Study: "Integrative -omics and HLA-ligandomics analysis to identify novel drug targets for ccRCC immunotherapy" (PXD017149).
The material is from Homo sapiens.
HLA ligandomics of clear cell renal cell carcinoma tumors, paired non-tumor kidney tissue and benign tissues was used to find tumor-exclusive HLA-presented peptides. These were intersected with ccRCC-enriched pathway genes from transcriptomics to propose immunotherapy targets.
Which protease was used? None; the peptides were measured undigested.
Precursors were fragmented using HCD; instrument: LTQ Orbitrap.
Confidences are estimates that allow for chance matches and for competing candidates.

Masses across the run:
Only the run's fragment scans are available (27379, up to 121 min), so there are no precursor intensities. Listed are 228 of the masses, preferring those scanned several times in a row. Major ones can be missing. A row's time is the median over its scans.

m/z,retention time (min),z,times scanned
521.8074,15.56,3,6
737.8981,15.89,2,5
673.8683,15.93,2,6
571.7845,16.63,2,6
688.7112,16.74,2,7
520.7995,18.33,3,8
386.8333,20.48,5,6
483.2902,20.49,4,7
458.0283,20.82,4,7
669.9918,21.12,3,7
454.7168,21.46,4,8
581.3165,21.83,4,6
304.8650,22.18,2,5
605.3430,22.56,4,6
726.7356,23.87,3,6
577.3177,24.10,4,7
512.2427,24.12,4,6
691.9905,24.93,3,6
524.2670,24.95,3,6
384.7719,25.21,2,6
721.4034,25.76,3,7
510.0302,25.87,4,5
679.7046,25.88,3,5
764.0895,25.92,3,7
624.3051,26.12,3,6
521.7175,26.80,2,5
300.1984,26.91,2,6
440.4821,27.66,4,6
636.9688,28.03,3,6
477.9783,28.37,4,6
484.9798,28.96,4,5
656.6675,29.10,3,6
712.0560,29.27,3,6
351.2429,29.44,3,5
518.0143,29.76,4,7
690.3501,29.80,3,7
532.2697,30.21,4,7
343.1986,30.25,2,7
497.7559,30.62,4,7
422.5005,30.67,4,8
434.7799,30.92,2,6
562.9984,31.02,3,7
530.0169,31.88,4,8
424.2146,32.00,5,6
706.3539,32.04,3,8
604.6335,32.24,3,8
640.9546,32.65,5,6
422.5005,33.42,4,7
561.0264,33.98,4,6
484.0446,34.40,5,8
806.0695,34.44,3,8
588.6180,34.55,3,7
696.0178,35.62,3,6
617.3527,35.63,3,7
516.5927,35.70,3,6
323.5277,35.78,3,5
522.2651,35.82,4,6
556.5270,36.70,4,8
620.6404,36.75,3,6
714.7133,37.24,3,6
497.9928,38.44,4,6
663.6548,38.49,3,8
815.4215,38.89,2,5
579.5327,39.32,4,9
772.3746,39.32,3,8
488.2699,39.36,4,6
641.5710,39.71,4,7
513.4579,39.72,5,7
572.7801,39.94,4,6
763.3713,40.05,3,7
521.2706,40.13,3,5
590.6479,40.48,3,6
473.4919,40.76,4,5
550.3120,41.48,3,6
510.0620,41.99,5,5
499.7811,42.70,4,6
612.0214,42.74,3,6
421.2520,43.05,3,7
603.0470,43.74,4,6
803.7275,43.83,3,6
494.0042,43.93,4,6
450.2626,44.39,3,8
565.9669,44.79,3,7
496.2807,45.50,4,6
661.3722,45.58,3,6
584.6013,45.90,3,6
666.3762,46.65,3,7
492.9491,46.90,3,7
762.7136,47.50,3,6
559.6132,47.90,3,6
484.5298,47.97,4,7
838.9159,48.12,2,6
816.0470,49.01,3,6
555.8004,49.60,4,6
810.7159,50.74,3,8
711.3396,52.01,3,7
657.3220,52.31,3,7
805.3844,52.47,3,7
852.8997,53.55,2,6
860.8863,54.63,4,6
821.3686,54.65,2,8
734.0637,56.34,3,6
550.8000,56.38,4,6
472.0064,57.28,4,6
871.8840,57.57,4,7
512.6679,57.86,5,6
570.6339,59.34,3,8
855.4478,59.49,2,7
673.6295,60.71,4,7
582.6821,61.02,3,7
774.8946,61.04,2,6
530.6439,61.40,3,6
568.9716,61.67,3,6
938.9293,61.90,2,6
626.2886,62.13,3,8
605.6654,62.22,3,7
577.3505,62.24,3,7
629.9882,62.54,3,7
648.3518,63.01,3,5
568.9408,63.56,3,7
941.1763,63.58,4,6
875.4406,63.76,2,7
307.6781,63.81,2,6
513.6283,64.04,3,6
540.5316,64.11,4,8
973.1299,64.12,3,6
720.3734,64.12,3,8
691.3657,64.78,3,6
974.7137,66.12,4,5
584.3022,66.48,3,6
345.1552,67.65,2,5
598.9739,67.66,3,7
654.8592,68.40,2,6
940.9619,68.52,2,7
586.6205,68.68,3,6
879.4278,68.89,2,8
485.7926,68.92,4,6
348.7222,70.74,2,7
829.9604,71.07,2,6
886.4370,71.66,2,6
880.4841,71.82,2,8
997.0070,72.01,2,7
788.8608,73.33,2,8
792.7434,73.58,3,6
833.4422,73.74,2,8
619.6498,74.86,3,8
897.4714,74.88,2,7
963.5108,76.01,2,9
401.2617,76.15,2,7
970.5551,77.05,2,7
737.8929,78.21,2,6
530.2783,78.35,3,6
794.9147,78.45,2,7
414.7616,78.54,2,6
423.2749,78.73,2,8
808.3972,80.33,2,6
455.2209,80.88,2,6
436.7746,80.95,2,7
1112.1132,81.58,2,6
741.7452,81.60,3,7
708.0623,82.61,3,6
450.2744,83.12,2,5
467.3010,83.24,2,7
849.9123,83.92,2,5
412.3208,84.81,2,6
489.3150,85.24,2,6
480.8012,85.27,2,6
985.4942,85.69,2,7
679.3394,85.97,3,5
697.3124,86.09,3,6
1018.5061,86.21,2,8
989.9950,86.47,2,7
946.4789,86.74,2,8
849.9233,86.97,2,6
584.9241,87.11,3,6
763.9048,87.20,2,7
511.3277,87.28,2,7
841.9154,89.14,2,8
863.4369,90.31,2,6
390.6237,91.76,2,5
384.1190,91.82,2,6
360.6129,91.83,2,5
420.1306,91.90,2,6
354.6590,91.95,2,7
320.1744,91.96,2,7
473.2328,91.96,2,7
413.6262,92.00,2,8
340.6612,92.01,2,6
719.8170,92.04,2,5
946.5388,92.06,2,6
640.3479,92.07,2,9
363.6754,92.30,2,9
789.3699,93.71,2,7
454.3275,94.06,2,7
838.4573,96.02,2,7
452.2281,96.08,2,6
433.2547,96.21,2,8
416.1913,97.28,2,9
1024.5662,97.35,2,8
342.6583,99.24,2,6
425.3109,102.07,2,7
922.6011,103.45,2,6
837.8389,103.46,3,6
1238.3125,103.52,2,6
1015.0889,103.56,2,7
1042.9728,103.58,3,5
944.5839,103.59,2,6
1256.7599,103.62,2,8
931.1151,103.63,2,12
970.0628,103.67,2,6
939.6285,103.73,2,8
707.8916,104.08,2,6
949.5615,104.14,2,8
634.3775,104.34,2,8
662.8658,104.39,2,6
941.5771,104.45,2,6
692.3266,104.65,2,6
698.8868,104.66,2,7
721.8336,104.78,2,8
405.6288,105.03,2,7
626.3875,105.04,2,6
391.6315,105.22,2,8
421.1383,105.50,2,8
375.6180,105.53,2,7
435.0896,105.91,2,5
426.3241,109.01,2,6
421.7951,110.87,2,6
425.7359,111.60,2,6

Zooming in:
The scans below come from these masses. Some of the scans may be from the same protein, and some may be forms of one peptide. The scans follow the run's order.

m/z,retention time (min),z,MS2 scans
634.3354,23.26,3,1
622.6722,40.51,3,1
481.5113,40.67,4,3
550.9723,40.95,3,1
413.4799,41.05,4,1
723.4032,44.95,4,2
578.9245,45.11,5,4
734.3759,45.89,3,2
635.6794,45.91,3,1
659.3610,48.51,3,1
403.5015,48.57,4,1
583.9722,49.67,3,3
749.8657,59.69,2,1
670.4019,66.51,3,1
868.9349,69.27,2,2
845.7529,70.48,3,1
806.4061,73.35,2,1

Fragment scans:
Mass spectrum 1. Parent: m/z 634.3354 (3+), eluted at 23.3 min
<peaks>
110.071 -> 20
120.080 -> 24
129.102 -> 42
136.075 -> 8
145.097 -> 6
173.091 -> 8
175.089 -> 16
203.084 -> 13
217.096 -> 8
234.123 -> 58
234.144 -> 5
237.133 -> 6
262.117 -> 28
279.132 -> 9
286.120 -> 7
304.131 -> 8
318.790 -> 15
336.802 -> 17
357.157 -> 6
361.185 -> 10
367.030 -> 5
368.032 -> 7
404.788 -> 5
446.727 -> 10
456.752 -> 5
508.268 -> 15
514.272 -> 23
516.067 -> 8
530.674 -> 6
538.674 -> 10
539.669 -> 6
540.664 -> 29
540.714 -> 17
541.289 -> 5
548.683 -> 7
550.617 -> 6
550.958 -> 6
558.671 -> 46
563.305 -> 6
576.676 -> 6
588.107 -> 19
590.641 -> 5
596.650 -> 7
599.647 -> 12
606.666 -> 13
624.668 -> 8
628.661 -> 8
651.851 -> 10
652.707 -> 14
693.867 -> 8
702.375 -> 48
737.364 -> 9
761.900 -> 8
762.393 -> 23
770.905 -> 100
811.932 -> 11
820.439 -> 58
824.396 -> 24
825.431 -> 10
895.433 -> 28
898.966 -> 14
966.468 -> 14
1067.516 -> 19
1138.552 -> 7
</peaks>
Peptide call: NFVHTNLRKNNRQPY
Conf.: 90%
From: Large ribosomal subunit protein uL4 (RPL4, P36578)
Ions assigned: 279.132: y2, 651.851: y10 2+, 702.375: y11 2+, 770.905: y12 2+, 514.272: y12 3+, 820.439: y13 2+, 262.117: b2, 361.185: b3, 811.932: b13 2+, 693.867: y11-NH3 2+, 761.900: y12-H2O 2+, 762.393: y12-NH3 2+, 234.123: a2, 628.661: precursor-NH3 3+, 237.133: int(VH), 110.071: H immonium, 120.080: F immonium, 136.075: Y immonium
Probable co-eluting peptide: MATAASSSSLEKS, 2+, precursor 635.30. Ions: 203.084: b2, 234.144: y2, 304.131: b3, 563.305: y5, 737.364: y7, 824.396: y8, 895.433: y9, 966.468: y10, 1067.516: y11, 1138.552: y12

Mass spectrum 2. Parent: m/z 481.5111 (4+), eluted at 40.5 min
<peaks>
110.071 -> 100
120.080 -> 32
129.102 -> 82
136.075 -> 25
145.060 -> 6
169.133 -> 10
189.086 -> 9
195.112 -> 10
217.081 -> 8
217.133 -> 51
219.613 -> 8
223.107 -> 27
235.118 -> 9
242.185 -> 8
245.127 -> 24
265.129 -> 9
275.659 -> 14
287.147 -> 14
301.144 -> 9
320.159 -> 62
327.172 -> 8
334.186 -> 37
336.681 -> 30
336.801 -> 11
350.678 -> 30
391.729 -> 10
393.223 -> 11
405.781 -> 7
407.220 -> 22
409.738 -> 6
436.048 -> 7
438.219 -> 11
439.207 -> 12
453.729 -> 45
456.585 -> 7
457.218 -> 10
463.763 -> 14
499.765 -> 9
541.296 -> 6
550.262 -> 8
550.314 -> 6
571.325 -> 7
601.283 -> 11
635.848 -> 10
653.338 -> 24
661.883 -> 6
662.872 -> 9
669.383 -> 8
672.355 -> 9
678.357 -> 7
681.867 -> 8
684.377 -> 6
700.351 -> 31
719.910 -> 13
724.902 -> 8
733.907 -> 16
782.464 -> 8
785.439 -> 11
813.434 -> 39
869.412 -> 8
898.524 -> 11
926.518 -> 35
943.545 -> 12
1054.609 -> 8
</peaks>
Peptide call: GSHRYVILKSEPVHPFG
Conf.: 99%
From: Prolow-density lipoprotein receptor-related protein 1 (LRP1, Q07954)
Ions assigned: 223.107: y2, 320.159: y3, 457.218: y4, 653.338: y6, 327.172: y6 2+, 869.412: y8, 145.060: b2, 438.219: b4, 219.613: b4 2+, 601.283: b5, 301.144: b5 2+, 700.351: b6, 350.678: b6 2+, 813.434: b7, 407.220: b7 2+, 926.518: b8, 463.763: b8 2+, 1054.609: b9, 571.325: b10 2+, 635.848: b11 2+, 684.377: b12 2+, 456.585: b12 3+, 733.907: b13 2+, 439.207: y4-H2O, 724.902: b13-H2O 2+, 672.355: a6, 785.439: a7, 898.524: a8, 189.086: int(SE-CO), 217.081: int(SE), 217.133: int(PF-CO), 235.118: int(HP), 242.185: int(LK), 245.127: int(PF), 334.186: int(PVH), 110.071: H immonium, 120.080: F immonium, 136.075: Y immonium

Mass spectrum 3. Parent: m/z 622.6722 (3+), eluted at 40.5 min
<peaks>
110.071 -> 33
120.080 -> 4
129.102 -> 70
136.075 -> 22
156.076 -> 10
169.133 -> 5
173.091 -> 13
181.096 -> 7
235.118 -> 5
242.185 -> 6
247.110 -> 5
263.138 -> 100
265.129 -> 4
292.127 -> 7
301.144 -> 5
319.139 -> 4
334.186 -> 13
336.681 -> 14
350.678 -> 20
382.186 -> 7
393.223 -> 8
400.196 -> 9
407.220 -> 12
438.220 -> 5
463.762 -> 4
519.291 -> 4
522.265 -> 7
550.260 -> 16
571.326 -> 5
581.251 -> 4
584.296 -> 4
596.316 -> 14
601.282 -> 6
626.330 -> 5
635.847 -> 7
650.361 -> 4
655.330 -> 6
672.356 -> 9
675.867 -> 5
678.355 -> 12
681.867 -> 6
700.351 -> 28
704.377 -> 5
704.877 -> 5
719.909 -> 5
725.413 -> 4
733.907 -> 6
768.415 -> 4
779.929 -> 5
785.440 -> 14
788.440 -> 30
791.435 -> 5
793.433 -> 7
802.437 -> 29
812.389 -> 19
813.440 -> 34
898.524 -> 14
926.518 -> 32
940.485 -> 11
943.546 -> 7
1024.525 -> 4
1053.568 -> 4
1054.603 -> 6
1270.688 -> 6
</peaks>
Against scan 2, this peptide measures about 57.02 Da lighter. Recurring here: scan 2's b7, b7 2+, b8, b8 2+, b9, b10 2+, b11 2+ and b13 2+. Shifted by that mass: that scan's y3 to 263.138 (y2 here), y4 to 400.196 (y3 here), y6 to 596.316 (y5 here), y8 to 812.389 (y7 here).
Peptide call: GSHRYVILKSEPVHPF
Conf.: 99%
From: Prolow-density lipoprotein receptor-related protein 1 (LRP1, Q07954)
Ions assigned: 263.138: y2, 400.196: y3, 596.316: y5, 812.389: y7, 940.485: y8, 1053.568: y9, 438.220: b4, 601.282: b5, 301.144: b5 2+, 700.351: b6, 350.678: b6 2+, 813.440: b7, 407.220: b7 2+, 926.518: b8, 463.762: b8 2+, 1054.603: b9, 571.326: b10 2+, 1270.688: b11, 635.847: b11 2+, 733.907: b13 2+, 802.437: b14 2+, 382.186: y3-H2O, 519.291: b9-NH3 2+, 793.433: b14-H2O 2+, 672.356: a6, 785.440: a7, 898.524: a8, 235.118: int(HP), 242.185: int(LK), 334.186: int(PVH), 110.071: H immonium, 120.080: F immonium, 136.075: Y immonium

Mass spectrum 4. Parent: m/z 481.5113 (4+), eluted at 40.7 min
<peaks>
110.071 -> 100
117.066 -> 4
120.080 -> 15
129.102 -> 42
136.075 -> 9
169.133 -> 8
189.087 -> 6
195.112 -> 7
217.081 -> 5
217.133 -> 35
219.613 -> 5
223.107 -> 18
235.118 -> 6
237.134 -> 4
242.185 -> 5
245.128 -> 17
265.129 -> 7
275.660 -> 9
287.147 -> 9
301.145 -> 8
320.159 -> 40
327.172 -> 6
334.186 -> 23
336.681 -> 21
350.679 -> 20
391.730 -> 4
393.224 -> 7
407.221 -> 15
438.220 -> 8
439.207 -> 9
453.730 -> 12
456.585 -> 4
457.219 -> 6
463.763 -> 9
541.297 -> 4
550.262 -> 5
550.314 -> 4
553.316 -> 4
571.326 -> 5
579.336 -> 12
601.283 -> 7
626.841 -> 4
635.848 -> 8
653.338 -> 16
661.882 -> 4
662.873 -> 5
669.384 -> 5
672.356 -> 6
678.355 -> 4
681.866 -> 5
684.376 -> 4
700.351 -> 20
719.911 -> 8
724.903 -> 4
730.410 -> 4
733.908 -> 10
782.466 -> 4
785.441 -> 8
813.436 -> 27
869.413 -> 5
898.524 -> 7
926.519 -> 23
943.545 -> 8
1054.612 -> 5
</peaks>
Same precursor as scan 2 and at about the same time. The peaks in common include that scan's b12 3+, b13 2+, y2, y3, y4, y6, y6 2+ and y8.
Peptide call: GSHRYVILKSEPVHPFG
Conf.: 99%
From: Prolow-density lipoprotein receptor-related protein 1 (LRP1, Q07954)
Ions assigned: 223.107: y2, 320.159: y3, 457.219: y4, 653.338: y6, 327.172: y6 2+, 869.413: y8, 661.882: y12 2+, 438.220: b4, 219.613: b4 2+, 601.283: b5, 301.145: b5 2+, 700.351: b6, 350.679: b6 2+, 813.436: b7, 407.221: b7 2+, 926.519: b8, 463.763: b8 2+, 1054.612: b9, 571.326: b10 2+, 635.848: b11 2+, 684.376: b12 2+, 456.585: b12 3+, 733.908: b13 2+, 439.207: y4-H2O, 626.841: b11-H2O 2+, 724.903: b13-H2O 2+, 117.066: a2, 672.356: a6, 785.441: a7, 898.524: a8, 189.087: int(SE-CO), 217.081: int(SE), 217.133: int(PF-CO), 235.118: int(HP), 237.134: int(VH), 242.185: int(LK), 245.128: int(PF), 334.186: int(PVH), 110.071: H immonium, 120.080: F immonium, 136.075: Y immonium

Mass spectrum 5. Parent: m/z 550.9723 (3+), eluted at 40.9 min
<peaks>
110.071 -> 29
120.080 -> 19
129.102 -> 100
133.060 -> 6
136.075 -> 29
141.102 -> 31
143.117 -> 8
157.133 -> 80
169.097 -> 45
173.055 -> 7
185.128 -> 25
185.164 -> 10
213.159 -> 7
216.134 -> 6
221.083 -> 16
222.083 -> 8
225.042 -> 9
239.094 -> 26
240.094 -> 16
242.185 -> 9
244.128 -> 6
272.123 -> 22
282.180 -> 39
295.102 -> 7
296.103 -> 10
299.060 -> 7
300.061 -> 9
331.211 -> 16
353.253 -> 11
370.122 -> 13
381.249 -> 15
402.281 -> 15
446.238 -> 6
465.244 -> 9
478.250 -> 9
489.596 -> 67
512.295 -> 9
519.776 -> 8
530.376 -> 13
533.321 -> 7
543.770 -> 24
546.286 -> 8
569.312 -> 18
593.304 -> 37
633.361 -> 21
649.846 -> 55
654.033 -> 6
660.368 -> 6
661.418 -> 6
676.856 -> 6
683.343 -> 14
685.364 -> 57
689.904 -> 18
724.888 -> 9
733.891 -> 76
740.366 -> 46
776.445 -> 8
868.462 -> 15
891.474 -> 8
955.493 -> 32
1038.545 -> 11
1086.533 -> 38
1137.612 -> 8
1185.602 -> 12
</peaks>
Peptide call: ALPALVMSKGHRIEE
Conf.: 99%
From: Large ribosomal subunit protein uL4 (RPL4, P36578)
Ions assigned: 546.286: y4, 683.343: y5, 740.366: y6, 868.462: y7, 955.493: y8, 478.250: y8 2+, 1086.533: y9, 543.770: y9 2+, 1185.602: y10, 593.304: y10 2+, 649.846: y11 2+, 685.364: y12 2+, 733.891: y13 2+, 489.596: y13 3+, 185.128: b2, 282.180: b3, 676.856: y12-NH3 2+, 724.888: y13-H2O 2+, 157.133: a2, 141.102: int(PA-CO), 169.097: int(PA), 185.164: int(LV-CO), 213.159: int(LV), 216.134: int(SK), 381.249: int(PALV), 446.238: int(VMSK), 110.071: H immonium
Probable co-eluting peptide: DGVIKVFNDMKVRK, 3+, precursor 550.31. Ions: 173.055: b2, 272.123: b3, 402.281: y3, 530.376: y4, 661.418: y5, 776.445: y6

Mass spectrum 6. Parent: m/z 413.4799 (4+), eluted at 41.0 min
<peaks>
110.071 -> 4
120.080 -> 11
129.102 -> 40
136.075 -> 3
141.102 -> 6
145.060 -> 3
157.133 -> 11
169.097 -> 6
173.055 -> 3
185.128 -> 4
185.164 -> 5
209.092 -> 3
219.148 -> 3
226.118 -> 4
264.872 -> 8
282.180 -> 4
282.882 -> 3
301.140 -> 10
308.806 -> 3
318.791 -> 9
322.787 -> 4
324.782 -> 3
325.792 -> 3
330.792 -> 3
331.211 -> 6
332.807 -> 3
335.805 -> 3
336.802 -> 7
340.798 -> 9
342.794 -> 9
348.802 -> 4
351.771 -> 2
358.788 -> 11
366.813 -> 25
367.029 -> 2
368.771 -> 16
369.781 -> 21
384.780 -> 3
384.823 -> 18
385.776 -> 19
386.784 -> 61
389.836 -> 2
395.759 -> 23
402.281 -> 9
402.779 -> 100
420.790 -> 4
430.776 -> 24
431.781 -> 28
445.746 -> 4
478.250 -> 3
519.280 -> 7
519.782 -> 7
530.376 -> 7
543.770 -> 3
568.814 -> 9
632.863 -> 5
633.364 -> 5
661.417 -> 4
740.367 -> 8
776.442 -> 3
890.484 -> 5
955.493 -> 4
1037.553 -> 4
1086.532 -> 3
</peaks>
The same neutral mass as scan 5, at another charge and at about the same time. The peaks in common include that scan's b2, b3, y6, y8, y8 2+, y9 and y9 2+.
Peptide call: ALPALVMSKGHRIEE
Conf.: 90%
From: Large ribosomal subunit protein uL4 (RPL4, P36578)
Ions assigned: 740.367: y6, 955.493: y8, 478.250: y8 2+, 1086.532: y9, 543.770: y9 2+, 185.128: b2, 282.180: b3, 157.133: a2, 110.071: H immonium
Probable co-eluting peptide: DGVIKVFNDMKVRK, 4+, precursor 412.99. Ions: 173.055: b2, 402.281: y3, 530.376: y4, 661.417: y5, 776.442: y6, 890.484: y7, 1037.553: y8

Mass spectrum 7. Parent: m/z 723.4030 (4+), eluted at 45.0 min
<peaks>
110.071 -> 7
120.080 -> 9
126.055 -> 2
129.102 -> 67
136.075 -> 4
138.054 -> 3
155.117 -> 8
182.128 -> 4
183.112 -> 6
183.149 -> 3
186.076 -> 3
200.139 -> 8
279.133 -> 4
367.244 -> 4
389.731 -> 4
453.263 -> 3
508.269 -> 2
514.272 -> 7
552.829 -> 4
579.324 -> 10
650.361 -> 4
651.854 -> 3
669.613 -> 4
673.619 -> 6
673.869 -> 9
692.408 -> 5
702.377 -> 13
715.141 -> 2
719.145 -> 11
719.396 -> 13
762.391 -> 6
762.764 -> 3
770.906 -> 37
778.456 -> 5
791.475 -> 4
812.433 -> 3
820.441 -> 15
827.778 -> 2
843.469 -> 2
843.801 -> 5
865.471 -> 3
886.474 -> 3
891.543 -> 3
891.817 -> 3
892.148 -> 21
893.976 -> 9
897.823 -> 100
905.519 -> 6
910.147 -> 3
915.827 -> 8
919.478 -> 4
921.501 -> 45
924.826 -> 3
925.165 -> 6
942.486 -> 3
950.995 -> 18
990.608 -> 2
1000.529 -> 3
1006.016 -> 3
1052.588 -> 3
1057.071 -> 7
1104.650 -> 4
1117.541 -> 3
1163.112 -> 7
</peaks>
Compared with scan 1, this peptide measures about 989.60 Da heavier. The peaks in common include that scan's y2, y10 2+, y11 2+, y12 2+, y12 3+ and y13 2+.
Peptide call: KAPIRPDIVNFVHTNLRKNNRQPY
Conf.: 99%
From: Large ribosomal subunit protein uL4 (RPL4, P36578)
Ions assigned: 279.133: y2, 919.478: y7, 651.854: y10 2+, 702.377: y11 2+, 770.906: y12 2+, 514.272: y12 3+, 820.441: y13 2+, 893.976: y14 2+, 950.995: y15 2+, 1000.529: y16 2+, 1057.071: y17 2+, 1163.112: y19 2+, 827.778: y20 3+, 865.471: y21 3+, 897.823: y22 3+, 673.619: y22 4+, 921.501: y23 3+, 200.139: b2, 778.456: b7, 389.731: b7 2+, 891.543: b8, 990.608: b9, 1104.650: b10, 552.829: b10 2+, 762.391: y12-NH3 2+, 942.486: y15-NH3 2+, 182.128: b2-H2O, 183.112: b2-NH3, 719.145: precursor-NH3 4+, 367.244: int(PIR), 579.324: int(PIRPD), 692.408: int(PIRPDI), 110.071: H immonium, 120.080: F immonium, 136.075: Y immonium, 673.869: y22 4+ 13C, 719.396: precursor-NH3 4+ 13C

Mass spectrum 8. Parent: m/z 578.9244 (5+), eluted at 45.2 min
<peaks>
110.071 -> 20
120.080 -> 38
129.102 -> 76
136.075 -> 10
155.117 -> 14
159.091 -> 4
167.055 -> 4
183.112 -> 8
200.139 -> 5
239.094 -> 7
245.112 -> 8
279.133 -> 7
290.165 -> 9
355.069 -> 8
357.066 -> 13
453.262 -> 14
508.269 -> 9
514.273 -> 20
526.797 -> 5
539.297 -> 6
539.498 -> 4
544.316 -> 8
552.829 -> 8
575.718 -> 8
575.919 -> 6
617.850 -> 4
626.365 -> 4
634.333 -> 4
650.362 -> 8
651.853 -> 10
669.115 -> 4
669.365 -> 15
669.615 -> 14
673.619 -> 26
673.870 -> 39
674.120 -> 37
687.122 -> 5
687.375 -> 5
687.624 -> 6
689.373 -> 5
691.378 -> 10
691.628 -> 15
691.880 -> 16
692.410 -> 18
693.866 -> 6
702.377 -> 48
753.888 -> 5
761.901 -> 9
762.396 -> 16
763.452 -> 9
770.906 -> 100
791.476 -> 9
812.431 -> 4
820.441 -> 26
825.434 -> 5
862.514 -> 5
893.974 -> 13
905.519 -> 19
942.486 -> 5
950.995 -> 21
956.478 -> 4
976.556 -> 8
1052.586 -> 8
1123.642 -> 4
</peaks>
The same neutral mass as scan 7, in a different charge state and at about the same time. Recurring here: scan 7's y2, y10 2+, y11 2+, y12 2+, y12 3+, y13 2+, y14 2+ and y15 2+.
Peptide call: KAPIRPDIVNFVHTNLRKNNRQPY
Conf.: 90%
From: Large ribosomal subunit protein uL4 (RPL4, P36578)
Ions assigned: 279.133: y2, 651.853: y10 2+, 702.377: y11 2+, 770.906: y12 2+, 514.273: y12 3+, 820.441: y13 2+, 893.974: y14 2+, 950.995: y15 2+, 634.333: y15 3+, 200.139: b2, 552.829: b10 2+, 626.365: b11 2+, 693.866: y11-NH3 2+, 761.901: y12-H2O 2+, 762.396: y12-NH3 2+, 942.486: y15-NH3 2+, 183.112: b2-NH3, 544.316: b10-NH3 2+, 617.850: b11-NH3 2+, 692.410: int(PIRPDI), 110.071: H immonium, 120.080: F immonium, 136.075: Y immonium

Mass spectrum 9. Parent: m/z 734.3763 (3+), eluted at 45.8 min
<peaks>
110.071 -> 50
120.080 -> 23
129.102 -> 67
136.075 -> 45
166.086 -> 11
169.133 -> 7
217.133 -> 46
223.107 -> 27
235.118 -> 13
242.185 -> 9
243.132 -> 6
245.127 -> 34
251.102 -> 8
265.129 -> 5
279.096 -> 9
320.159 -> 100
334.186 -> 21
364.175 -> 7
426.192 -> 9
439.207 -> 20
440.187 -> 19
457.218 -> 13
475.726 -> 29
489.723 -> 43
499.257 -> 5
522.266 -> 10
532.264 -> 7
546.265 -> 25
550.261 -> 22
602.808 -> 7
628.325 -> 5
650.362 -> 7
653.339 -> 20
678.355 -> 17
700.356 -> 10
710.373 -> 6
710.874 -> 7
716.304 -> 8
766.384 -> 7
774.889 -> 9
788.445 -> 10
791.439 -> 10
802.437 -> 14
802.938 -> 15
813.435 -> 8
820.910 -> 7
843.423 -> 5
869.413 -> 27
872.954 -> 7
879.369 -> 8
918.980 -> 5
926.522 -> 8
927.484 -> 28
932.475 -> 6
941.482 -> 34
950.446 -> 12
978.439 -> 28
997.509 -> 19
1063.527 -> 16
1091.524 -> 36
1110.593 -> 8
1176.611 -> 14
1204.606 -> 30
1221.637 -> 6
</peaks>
Against scan 4, the neutral mass is about 278.09 Da heavier. The peaks in common include that scan's y2, y3, y4, y6 and y8. Moved by the same mass, divided by the ion's charge: that scan's b4 to 716.304 (b6 here), b5 to 879.369 (b7 here), b5 2+ to 440.187 (b7 2+ here), b6 to 978.439 (b8 here), b6 2+ to 489.723 (b8 2+ here).
Peptide call: YDGSHRYVILKSEPVHPFG
Conf.: 99%
From: Prolow-density lipoprotein receptor-related protein 1 (LRP1, Q07954)
Ions assigned: 223.107: y2, 320.159: y3, 457.218: y4, 653.339: y6, 869.413: y8, 997.509: y9, 499.257: y9 2+, 1110.593: y10, 279.096: b2, 716.304: b6, 879.369: b7, 440.187: b7 2+, 978.439: b8, 489.723: b8 2+, 1091.524: b9, 546.265: b9 2+, 1204.606: b10, 602.808: b10 2+, 710.373: b12 2+, 774.889: b13 2+, 872.954: b15 2+, 941.482: b16 2+, 439.207: y4-H2O, 766.384: b13-NH3 2+, 932.475: b16-H2O 2+, 251.102: a2, 950.446: a8, 1063.527: a9, 1176.611: a10, 217.133: int(PF-CO), 235.118: int(HP), 242.185: int(LK), 245.127: int(PF), 334.186: int(PVH), 110.071: H immonium, 120.080: F immonium, 136.075: Y immonium, 710.874: b12 2+ 13C

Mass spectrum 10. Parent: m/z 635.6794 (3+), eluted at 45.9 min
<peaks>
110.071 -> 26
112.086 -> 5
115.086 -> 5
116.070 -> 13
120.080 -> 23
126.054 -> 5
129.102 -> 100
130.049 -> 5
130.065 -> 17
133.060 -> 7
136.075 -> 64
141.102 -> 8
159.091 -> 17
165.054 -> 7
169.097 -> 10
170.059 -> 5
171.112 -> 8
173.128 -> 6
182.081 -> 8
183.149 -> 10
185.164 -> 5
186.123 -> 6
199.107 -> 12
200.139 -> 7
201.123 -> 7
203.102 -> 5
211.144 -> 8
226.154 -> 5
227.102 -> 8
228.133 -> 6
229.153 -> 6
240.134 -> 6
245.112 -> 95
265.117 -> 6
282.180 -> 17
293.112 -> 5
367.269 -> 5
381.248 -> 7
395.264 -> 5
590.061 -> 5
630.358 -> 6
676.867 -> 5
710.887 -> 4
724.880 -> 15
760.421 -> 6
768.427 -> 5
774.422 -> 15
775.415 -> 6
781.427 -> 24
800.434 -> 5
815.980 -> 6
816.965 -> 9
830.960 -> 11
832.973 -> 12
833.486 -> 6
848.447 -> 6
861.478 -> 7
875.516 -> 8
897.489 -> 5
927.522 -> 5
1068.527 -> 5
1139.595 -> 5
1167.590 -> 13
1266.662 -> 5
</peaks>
Peptide call: LPALVMSKGHRIEEVPE
Conf.: 90%
From: Large ribosomal subunit protein uL4 (RPL4, P36578)
Ions assigned: 245.112: y2, 211.144: b2, 282.180: b3, 395.264: b4, 781.427: b14 2+, 830.960: b15 2+, 130.049: y1-H2O, 227.102: y2-H2O, 183.149: a2, 367.269: a4, 381.248: int(PALV), 110.071: H immonium, 112.086: R-NH3 immonium

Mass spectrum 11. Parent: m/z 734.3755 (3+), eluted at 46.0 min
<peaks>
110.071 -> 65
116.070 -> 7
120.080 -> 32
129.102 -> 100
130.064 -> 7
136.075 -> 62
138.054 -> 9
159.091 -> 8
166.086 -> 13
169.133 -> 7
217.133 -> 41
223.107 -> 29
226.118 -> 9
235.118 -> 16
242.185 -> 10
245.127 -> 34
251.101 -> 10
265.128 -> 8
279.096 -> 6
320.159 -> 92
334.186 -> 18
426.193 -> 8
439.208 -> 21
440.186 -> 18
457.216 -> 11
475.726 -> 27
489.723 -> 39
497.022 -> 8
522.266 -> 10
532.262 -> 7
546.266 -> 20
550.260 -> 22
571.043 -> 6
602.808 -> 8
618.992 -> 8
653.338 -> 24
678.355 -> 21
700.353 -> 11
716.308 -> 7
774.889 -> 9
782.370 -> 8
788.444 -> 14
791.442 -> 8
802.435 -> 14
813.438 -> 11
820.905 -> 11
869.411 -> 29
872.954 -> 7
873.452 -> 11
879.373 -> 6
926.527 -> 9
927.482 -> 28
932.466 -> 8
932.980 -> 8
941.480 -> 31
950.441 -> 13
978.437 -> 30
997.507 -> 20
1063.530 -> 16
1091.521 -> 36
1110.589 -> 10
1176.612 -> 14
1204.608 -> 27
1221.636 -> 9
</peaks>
Same precursor as scan 9 and at about the same time. Recurring here: scan 9's b16 2+, y2, y3, y4, y6, y8, y9 and y10.
Peptide call: YDGSHRYVILKSEPVHPFG
Conf.: 99%
From: Prolow-density lipoprotein receptor-related protein 1 (LRP1, Q07954)
Ions assigned: 223.107: y2, 320.159: y3, 457.216: y4, 653.338: y6, 869.411: y8, 997.507: y9, 1110.589: y10, 279.096: b2, 716.308: b6, 879.373: b7, 440.186: b7 2+, 978.437: b8, 489.723: b8 2+, 1091.521: b9, 546.266: b9 2+, 1204.608: b10, 602.808: b10 2+, 774.889: b13 2+, 872.954: b15 2+, 941.480: b16 2+, 1063.530: b18 2+, 439.208: y4-H2O, 932.466: b16-H2O 2+, 251.101: a2, 950.441: a8, 1176.612: a10, 217.133: int(PF-CO), 235.118: int(HP), 242.185: int(LK), 245.127: int(PF), 334.186: int(PVH), 110.071: H immonium, 120.080: F immonium, 136.075: Y immonium, 873.452: b15 2+ 13C

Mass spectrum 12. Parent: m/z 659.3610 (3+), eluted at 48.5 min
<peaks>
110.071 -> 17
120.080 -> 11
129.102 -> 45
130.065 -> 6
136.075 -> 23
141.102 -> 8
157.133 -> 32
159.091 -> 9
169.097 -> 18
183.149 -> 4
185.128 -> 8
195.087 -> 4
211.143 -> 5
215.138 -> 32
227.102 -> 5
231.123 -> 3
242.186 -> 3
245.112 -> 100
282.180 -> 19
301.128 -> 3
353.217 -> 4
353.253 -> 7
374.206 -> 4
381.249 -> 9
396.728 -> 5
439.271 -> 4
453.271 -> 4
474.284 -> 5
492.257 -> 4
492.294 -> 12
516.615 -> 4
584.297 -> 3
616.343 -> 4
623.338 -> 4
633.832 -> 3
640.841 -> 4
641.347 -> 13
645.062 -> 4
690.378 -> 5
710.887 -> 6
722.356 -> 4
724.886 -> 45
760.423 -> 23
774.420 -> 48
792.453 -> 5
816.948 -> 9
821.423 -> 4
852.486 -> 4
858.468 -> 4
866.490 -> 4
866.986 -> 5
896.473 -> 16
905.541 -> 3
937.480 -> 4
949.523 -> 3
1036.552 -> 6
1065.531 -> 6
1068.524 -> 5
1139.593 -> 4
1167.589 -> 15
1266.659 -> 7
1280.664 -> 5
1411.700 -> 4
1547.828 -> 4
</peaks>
Compared with scan 10, this peptide measures about 71.04 Da heavier. Shared peaks include scan 10's y2. Shifted by that mass, divided by the ion's charge: scan 10's b2 to 282.180 (b3 here), b3 to 353.217 (b4 here), b14 2+ to 816.948 (b15 2+ here), b15 2+ to 866.490 (b16 2+ here).
Peptide call: ALPALVMSKGHRIEEVPE
Conf.: 90%
From: Large ribosomal subunit protein uL4 (RPL4, P36578)
Ions assigned: 245.112: y2, 1065.531: y9, 1280.664: y11, 640.841: y11 2+, 1411.700: y12, 896.473: y16 2+, 185.128: b2, 282.180: b3, 353.217: b4, 816.948: b15 2+, 866.490: b16 2+, 227.102: y2-H2O, 157.133: a2, 381.249: int(PALV), 110.071: H immonium, 866.986: b16 2+ 13C

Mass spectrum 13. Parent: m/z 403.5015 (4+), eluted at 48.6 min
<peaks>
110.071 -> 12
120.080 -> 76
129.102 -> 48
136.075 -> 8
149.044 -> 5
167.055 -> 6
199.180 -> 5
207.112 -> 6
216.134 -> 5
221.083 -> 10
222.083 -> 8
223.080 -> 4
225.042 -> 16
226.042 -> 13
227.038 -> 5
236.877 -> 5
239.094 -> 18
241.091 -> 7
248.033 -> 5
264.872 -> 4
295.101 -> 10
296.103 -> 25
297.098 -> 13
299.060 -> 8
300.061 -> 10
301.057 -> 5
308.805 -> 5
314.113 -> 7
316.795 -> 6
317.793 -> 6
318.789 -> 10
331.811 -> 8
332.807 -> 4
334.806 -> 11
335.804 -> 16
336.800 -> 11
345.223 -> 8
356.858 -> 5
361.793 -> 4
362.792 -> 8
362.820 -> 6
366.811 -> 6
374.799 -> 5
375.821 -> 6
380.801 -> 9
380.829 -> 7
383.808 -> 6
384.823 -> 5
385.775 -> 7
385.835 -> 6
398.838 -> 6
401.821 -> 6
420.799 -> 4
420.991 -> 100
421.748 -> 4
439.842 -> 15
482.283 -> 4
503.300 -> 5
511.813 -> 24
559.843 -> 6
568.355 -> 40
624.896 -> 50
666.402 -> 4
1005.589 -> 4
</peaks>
Peptide call: FSKLLSLRALHLRG
Conf.: 90%
From: Toll-like receptor 8 (TLR8, Q9NR97)
Ions assigned: 345.223: y3, 482.283: y4, 666.402: y6, 511.813: y9 2+, 568.355: y10 2+, 624.896: y11 2+, 1005.589: y9-NH3, 503.300: y9-NH3 2+, 559.843: y10-NH3 2+, 207.112: a2, 110.071: H immonium, 120.080: F immonium

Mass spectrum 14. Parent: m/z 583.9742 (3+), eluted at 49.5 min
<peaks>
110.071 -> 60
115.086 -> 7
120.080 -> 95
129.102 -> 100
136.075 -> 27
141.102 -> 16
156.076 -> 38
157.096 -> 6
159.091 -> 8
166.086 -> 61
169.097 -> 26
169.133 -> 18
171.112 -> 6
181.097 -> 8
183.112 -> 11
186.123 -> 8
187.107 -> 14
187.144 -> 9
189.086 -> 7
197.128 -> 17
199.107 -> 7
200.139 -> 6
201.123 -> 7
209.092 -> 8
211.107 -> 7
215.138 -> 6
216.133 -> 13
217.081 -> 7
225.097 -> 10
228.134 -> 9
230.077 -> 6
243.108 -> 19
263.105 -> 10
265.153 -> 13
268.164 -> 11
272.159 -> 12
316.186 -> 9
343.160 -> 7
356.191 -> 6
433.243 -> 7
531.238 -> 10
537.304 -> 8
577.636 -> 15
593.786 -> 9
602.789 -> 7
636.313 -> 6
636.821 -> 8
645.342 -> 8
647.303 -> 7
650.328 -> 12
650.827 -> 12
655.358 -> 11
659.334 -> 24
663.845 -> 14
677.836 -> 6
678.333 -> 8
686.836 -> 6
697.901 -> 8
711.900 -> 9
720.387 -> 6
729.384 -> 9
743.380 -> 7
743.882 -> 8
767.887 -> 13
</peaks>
Peptide call: SEKGESSGKNVTLPAVF
Conf.: 90%
From: Large ribosomal subunit protein uL4 (RPL4, P36578)
Ions assigned: 166.086: y1, 265.153: y2, 433.243: y4, 217.081: b2, 531.238: b5, 602.789: b12 2+, 659.334: b13 2+, 743.380: b15 2+, 593.786: b12-H2O 2+, 650.328: b13-H2O 2+, 189.086: a2, 268.164: int(PAV), 120.080: F immonium, 650.827: b13-H2O 2+ 13C, 743.882: b15 2+ 13C

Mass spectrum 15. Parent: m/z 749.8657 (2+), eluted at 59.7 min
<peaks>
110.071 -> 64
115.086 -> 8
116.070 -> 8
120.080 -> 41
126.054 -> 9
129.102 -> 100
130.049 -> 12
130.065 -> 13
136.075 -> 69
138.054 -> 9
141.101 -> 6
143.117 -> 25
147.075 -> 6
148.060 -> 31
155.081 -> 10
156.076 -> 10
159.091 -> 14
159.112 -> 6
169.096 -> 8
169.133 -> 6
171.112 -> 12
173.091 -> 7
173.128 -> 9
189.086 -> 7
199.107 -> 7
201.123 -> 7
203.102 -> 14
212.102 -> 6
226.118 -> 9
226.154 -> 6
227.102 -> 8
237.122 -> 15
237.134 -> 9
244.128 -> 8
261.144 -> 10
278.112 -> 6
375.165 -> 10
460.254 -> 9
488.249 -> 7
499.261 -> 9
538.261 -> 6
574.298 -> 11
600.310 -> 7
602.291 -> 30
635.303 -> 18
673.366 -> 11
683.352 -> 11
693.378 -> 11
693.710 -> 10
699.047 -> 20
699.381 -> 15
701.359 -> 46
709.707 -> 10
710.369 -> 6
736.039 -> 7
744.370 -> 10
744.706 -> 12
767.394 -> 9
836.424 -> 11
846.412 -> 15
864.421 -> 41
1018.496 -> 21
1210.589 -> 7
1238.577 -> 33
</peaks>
Peptide call: TYSIHVYPGYGIE
Conf.: 98%
From: Seizure 6-like protein 2 (SEZ6L2, Q6UXD5)
Ions assigned: 148.060: y1, 261.144: y2, 635.303: y6, 602.291: b5, 701.359: b6, 864.421: b7, 1018.496: b9, 1238.577: b11, 130.049: y1-H2O, 683.352: b6-H2O, 846.412: b7-H2O, 237.122: a2, 574.298: a5, 673.366: a6, 836.424: a7, 1210.589: a11, 143.117: int(GI-CO), 155.081: int(PG), 171.112: int(GI), 173.128: int(SI-CO), 201.123: int(SI), 237.134: int(HV), 278.112: int(GYG), 375.165: int(PGYG), 488.249: int(PGYGI), 110.071: H immonium, 136.075: Y immonium

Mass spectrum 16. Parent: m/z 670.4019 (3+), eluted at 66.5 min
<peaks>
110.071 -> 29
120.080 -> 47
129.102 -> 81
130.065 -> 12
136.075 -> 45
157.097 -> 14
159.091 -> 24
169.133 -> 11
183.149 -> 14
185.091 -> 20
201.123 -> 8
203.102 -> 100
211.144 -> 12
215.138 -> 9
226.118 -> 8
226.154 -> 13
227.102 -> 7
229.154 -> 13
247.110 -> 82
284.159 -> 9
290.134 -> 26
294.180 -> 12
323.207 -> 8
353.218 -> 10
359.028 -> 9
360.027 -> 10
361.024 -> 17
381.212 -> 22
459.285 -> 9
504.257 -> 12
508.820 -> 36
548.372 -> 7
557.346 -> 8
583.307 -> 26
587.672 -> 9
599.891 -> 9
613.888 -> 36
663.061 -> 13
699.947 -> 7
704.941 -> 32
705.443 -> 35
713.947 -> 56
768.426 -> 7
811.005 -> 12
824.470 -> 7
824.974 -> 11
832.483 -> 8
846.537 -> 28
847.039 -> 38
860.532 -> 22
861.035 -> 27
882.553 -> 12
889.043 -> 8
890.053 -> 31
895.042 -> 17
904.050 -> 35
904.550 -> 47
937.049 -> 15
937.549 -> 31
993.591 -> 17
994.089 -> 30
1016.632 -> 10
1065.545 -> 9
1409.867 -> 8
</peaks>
Peptide call: RPRPTPVLVPLISPPVSPS
Conf.: 99%
From: Interleukin-6 receptor subunit alpha (IL6R, P08887)
Ions assigned: 203.102: y2, 290.134: y3, 583.307: y6, 459.285: b8 2+, 1016.632: b9, 508.820: b9 2+, 557.346: b10 2+, 613.888: b11 2+, 713.947: b13 2+, 811.005: b15 2+, 860.532: b16 2+, 904.050: b17 2+, 185.091: y2-H2O, 1409.867: b13-NH3, 704.941: b13-H2O 2+, 895.042: b17-H2O 2+, 284.159: int(PVS), 294.180: int(PPV), 381.212: int(SPPV), 705.443: b13-H2O 2+ 13C, 861.035: b16 2+ 13C, 904.550: b17 2+ 13C

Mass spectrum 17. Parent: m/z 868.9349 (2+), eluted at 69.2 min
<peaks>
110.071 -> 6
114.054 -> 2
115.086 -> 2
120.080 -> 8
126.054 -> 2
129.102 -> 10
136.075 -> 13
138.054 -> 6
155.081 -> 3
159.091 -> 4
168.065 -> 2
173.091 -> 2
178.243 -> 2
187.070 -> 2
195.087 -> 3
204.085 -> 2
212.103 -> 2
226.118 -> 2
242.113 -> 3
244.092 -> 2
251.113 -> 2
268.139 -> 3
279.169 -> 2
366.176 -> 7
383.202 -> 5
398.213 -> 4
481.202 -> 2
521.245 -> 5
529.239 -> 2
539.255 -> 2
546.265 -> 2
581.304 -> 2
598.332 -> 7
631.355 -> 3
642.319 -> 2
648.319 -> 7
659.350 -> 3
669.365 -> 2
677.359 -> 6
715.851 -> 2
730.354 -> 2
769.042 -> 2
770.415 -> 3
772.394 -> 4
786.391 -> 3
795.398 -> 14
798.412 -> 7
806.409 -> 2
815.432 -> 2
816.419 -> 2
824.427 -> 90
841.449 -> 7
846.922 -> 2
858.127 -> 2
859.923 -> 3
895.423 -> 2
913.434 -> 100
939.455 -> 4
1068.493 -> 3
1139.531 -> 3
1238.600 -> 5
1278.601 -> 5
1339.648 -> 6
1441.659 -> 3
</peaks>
Peptide call: [Acetyl]-AQRTGLEDPERYLF
Conf.: 99%
From: Myosin-10 (MYH10, P35580)
Ions assigned: 279.169: y2, 598.332: y4, 824.427: y6, 939.455: y7, 1068.493: y8, 1238.600: y10, 1339.648: y11, 114.054: b1, 242.113: b2, 398.213: b3, 669.365: b6, 798.412: b7, 913.434: b8, 1139.531: b10, 648.319: b11 2+, 786.391: b13 2+, 581.304: y4-NH3, 806.409: y6-H2O, 539.255: b5-NH3, 895.423: b8-H2O, 1278.601: b11-NH3, 1441.659: b12-NH3, 770.415: a7, 859.923: precursor-H2O 2+, 383.202: int(PER), 546.265: int(PERY), 659.350: int(PERYL), 120.080: F immonium, 136.075: Y immonium

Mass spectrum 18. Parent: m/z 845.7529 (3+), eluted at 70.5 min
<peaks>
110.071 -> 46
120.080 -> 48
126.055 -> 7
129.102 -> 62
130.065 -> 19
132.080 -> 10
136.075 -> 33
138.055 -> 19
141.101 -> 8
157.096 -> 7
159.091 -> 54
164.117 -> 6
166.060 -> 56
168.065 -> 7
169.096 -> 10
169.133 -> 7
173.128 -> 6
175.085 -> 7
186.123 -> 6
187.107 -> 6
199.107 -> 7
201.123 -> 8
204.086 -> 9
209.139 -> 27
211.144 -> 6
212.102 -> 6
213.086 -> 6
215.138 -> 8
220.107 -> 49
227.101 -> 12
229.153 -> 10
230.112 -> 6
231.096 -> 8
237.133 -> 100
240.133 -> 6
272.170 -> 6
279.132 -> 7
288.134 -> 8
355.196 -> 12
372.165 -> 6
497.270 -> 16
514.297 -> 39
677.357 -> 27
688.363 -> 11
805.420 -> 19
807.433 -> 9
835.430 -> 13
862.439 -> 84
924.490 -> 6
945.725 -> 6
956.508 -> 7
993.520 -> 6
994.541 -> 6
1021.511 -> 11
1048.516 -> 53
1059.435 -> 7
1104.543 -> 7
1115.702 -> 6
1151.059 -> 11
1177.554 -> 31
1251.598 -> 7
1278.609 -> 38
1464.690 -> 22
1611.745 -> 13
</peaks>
Peptide call: VHPEKGYLFWTEWGQYPRIE
Conf.: 99%
From: Prolow-density lipoprotein receptor-related protein 1 (LRP1, Q07954)
Ions assigned: 514.297: y4, 677.357: y5, 805.420: y6, 862.439: y7, 1048.516: y8, 1177.554: y9, 1278.609: y10, 1464.690: y11, 1611.745: y12, 237.133: b2, 924.490: b8, 497.270: y4-NH3, 209.139: a2, 186.123: int(KG), 199.107: int(PE-CO), 213.086: int(TE-H2O), 227.101: int(PE), 231.096: int(TE), 288.134: int(WT), 355.196: int(PEK), 372.165: int(WGQ), 688.363: int(PEKGYL), 110.071: H immonium, 120.080: F immonium, 136.075: Y immonium, 159.091: W immonium

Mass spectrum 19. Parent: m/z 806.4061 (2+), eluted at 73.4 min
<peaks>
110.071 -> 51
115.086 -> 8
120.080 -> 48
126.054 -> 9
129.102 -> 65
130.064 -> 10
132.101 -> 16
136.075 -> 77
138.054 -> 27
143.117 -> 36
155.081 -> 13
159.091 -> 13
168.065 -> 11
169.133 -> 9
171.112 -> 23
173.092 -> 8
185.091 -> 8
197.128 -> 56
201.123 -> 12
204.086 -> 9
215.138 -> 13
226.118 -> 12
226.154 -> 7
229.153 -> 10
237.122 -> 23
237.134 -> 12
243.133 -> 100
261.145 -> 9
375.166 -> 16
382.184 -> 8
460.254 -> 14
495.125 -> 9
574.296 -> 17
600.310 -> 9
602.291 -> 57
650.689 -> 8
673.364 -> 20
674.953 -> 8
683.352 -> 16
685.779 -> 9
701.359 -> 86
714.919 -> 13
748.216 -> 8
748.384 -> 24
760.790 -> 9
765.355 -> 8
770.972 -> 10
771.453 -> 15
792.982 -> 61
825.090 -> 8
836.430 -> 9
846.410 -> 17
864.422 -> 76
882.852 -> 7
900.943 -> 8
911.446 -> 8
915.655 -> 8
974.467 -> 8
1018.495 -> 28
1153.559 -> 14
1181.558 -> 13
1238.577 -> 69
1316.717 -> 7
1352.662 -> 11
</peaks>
Against scan 15, the neutral mass is about 113.08 Da heavier. The peaks in common include scan 15's b5, b6, b7, b9 and b11. Moved by the same mass: scan 15's y1 to 261.145 (y2 here), y6 to 748.384 (y7 here).
Peptide call: TYSIHVYPGYGIEI
Conf.: 99%
From: Seizure 6-like protein 2 (SEZ6L2, Q6UXD5)
Ions assigned: 132.101: y1, 261.145: y2, 748.384: y7, 911.446: y8, 574.296: y10 2+, 602.291: b5, 701.359: b6, 864.422: b7, 1018.495: b9, 1181.558: b10, 1238.577: b11, 243.133: y2-H2O, 683.352: b6-H2O, 846.410: b7-H2O, 237.122: a2, 673.364: a6, 836.430: a7, 1153.559: a10, 143.117: int(GI-CO), 155.081: int(PG), 171.112: int(GI), 201.123: int(SI), 237.134: int(HV), 375.166: int(PGYG), 110.071: H immonium, 136.075: Y immonium

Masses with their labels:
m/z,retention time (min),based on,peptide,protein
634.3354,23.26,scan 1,NFVHTNLRKNNRQPY,RPL4
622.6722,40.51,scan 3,GSHRYVILKSEPVHPF,LRP1
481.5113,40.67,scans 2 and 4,GSHRYVILKSEPVHPFG,LRP1
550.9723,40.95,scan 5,ALPALVMSKGHRIEE,RPL4
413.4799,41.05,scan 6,ALPALVMSKGHRIEE,RPL4
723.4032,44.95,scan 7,KAPIRPDIVNFVHTNLRKNNRQPY,RPL4
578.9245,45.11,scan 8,KAPIRPDIVNFVHTNLRKNNRQPY,RPL4
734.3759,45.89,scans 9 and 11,YDGSHRYVILKSEPVHPFG,LRP1
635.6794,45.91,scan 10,LPALVMSKGHRIEEVPE,RPL4
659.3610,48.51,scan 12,ALPALVMSKGHRIEEVPE,RPL4
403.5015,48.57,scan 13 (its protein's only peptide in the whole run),FSKLLSLRALHLRG,TLR8 (rests on one peptide)
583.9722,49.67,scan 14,SEKGESSGKNVTLPAVF,RPL4
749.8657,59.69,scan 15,TYSIHVYPGYGIE,SEZ6L2
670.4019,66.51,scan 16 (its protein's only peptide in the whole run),RPRPTPVLVPLISPPVSPS,IL6R (rests on one peptide)
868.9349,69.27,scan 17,[Acetyl]-AQRTGLEDPERYLF,MYH10
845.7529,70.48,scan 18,VHPEKGYLFWTEWGQYPRIE,LRP1
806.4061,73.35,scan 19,TYSIHVYPGYGIEI,SEZ6L2

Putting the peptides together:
- Scans 1, 5, 6, 7, 8, 10, 12 and 14: 6 peptides of Large ribosomal subunit protein uL4 (RPL4, P36578). These scans cover residues 12-52 and 132-149 of its 427 residues.
- Scans 2, 3, 4, 9, 11 and 18: 4 peptides of Prolow-density lipoprotein receptor-related protein 1 (LRP1, Q07954). These scans cover residues 2015-2034 and 2406-2424 of its 4544 residues.
- Scans 15 and 19: 2 peptides of Seizure 6-like protein 2 (SEZ6L2, Q6UXD5). These scans cover residues 203-216 of its 910 residues.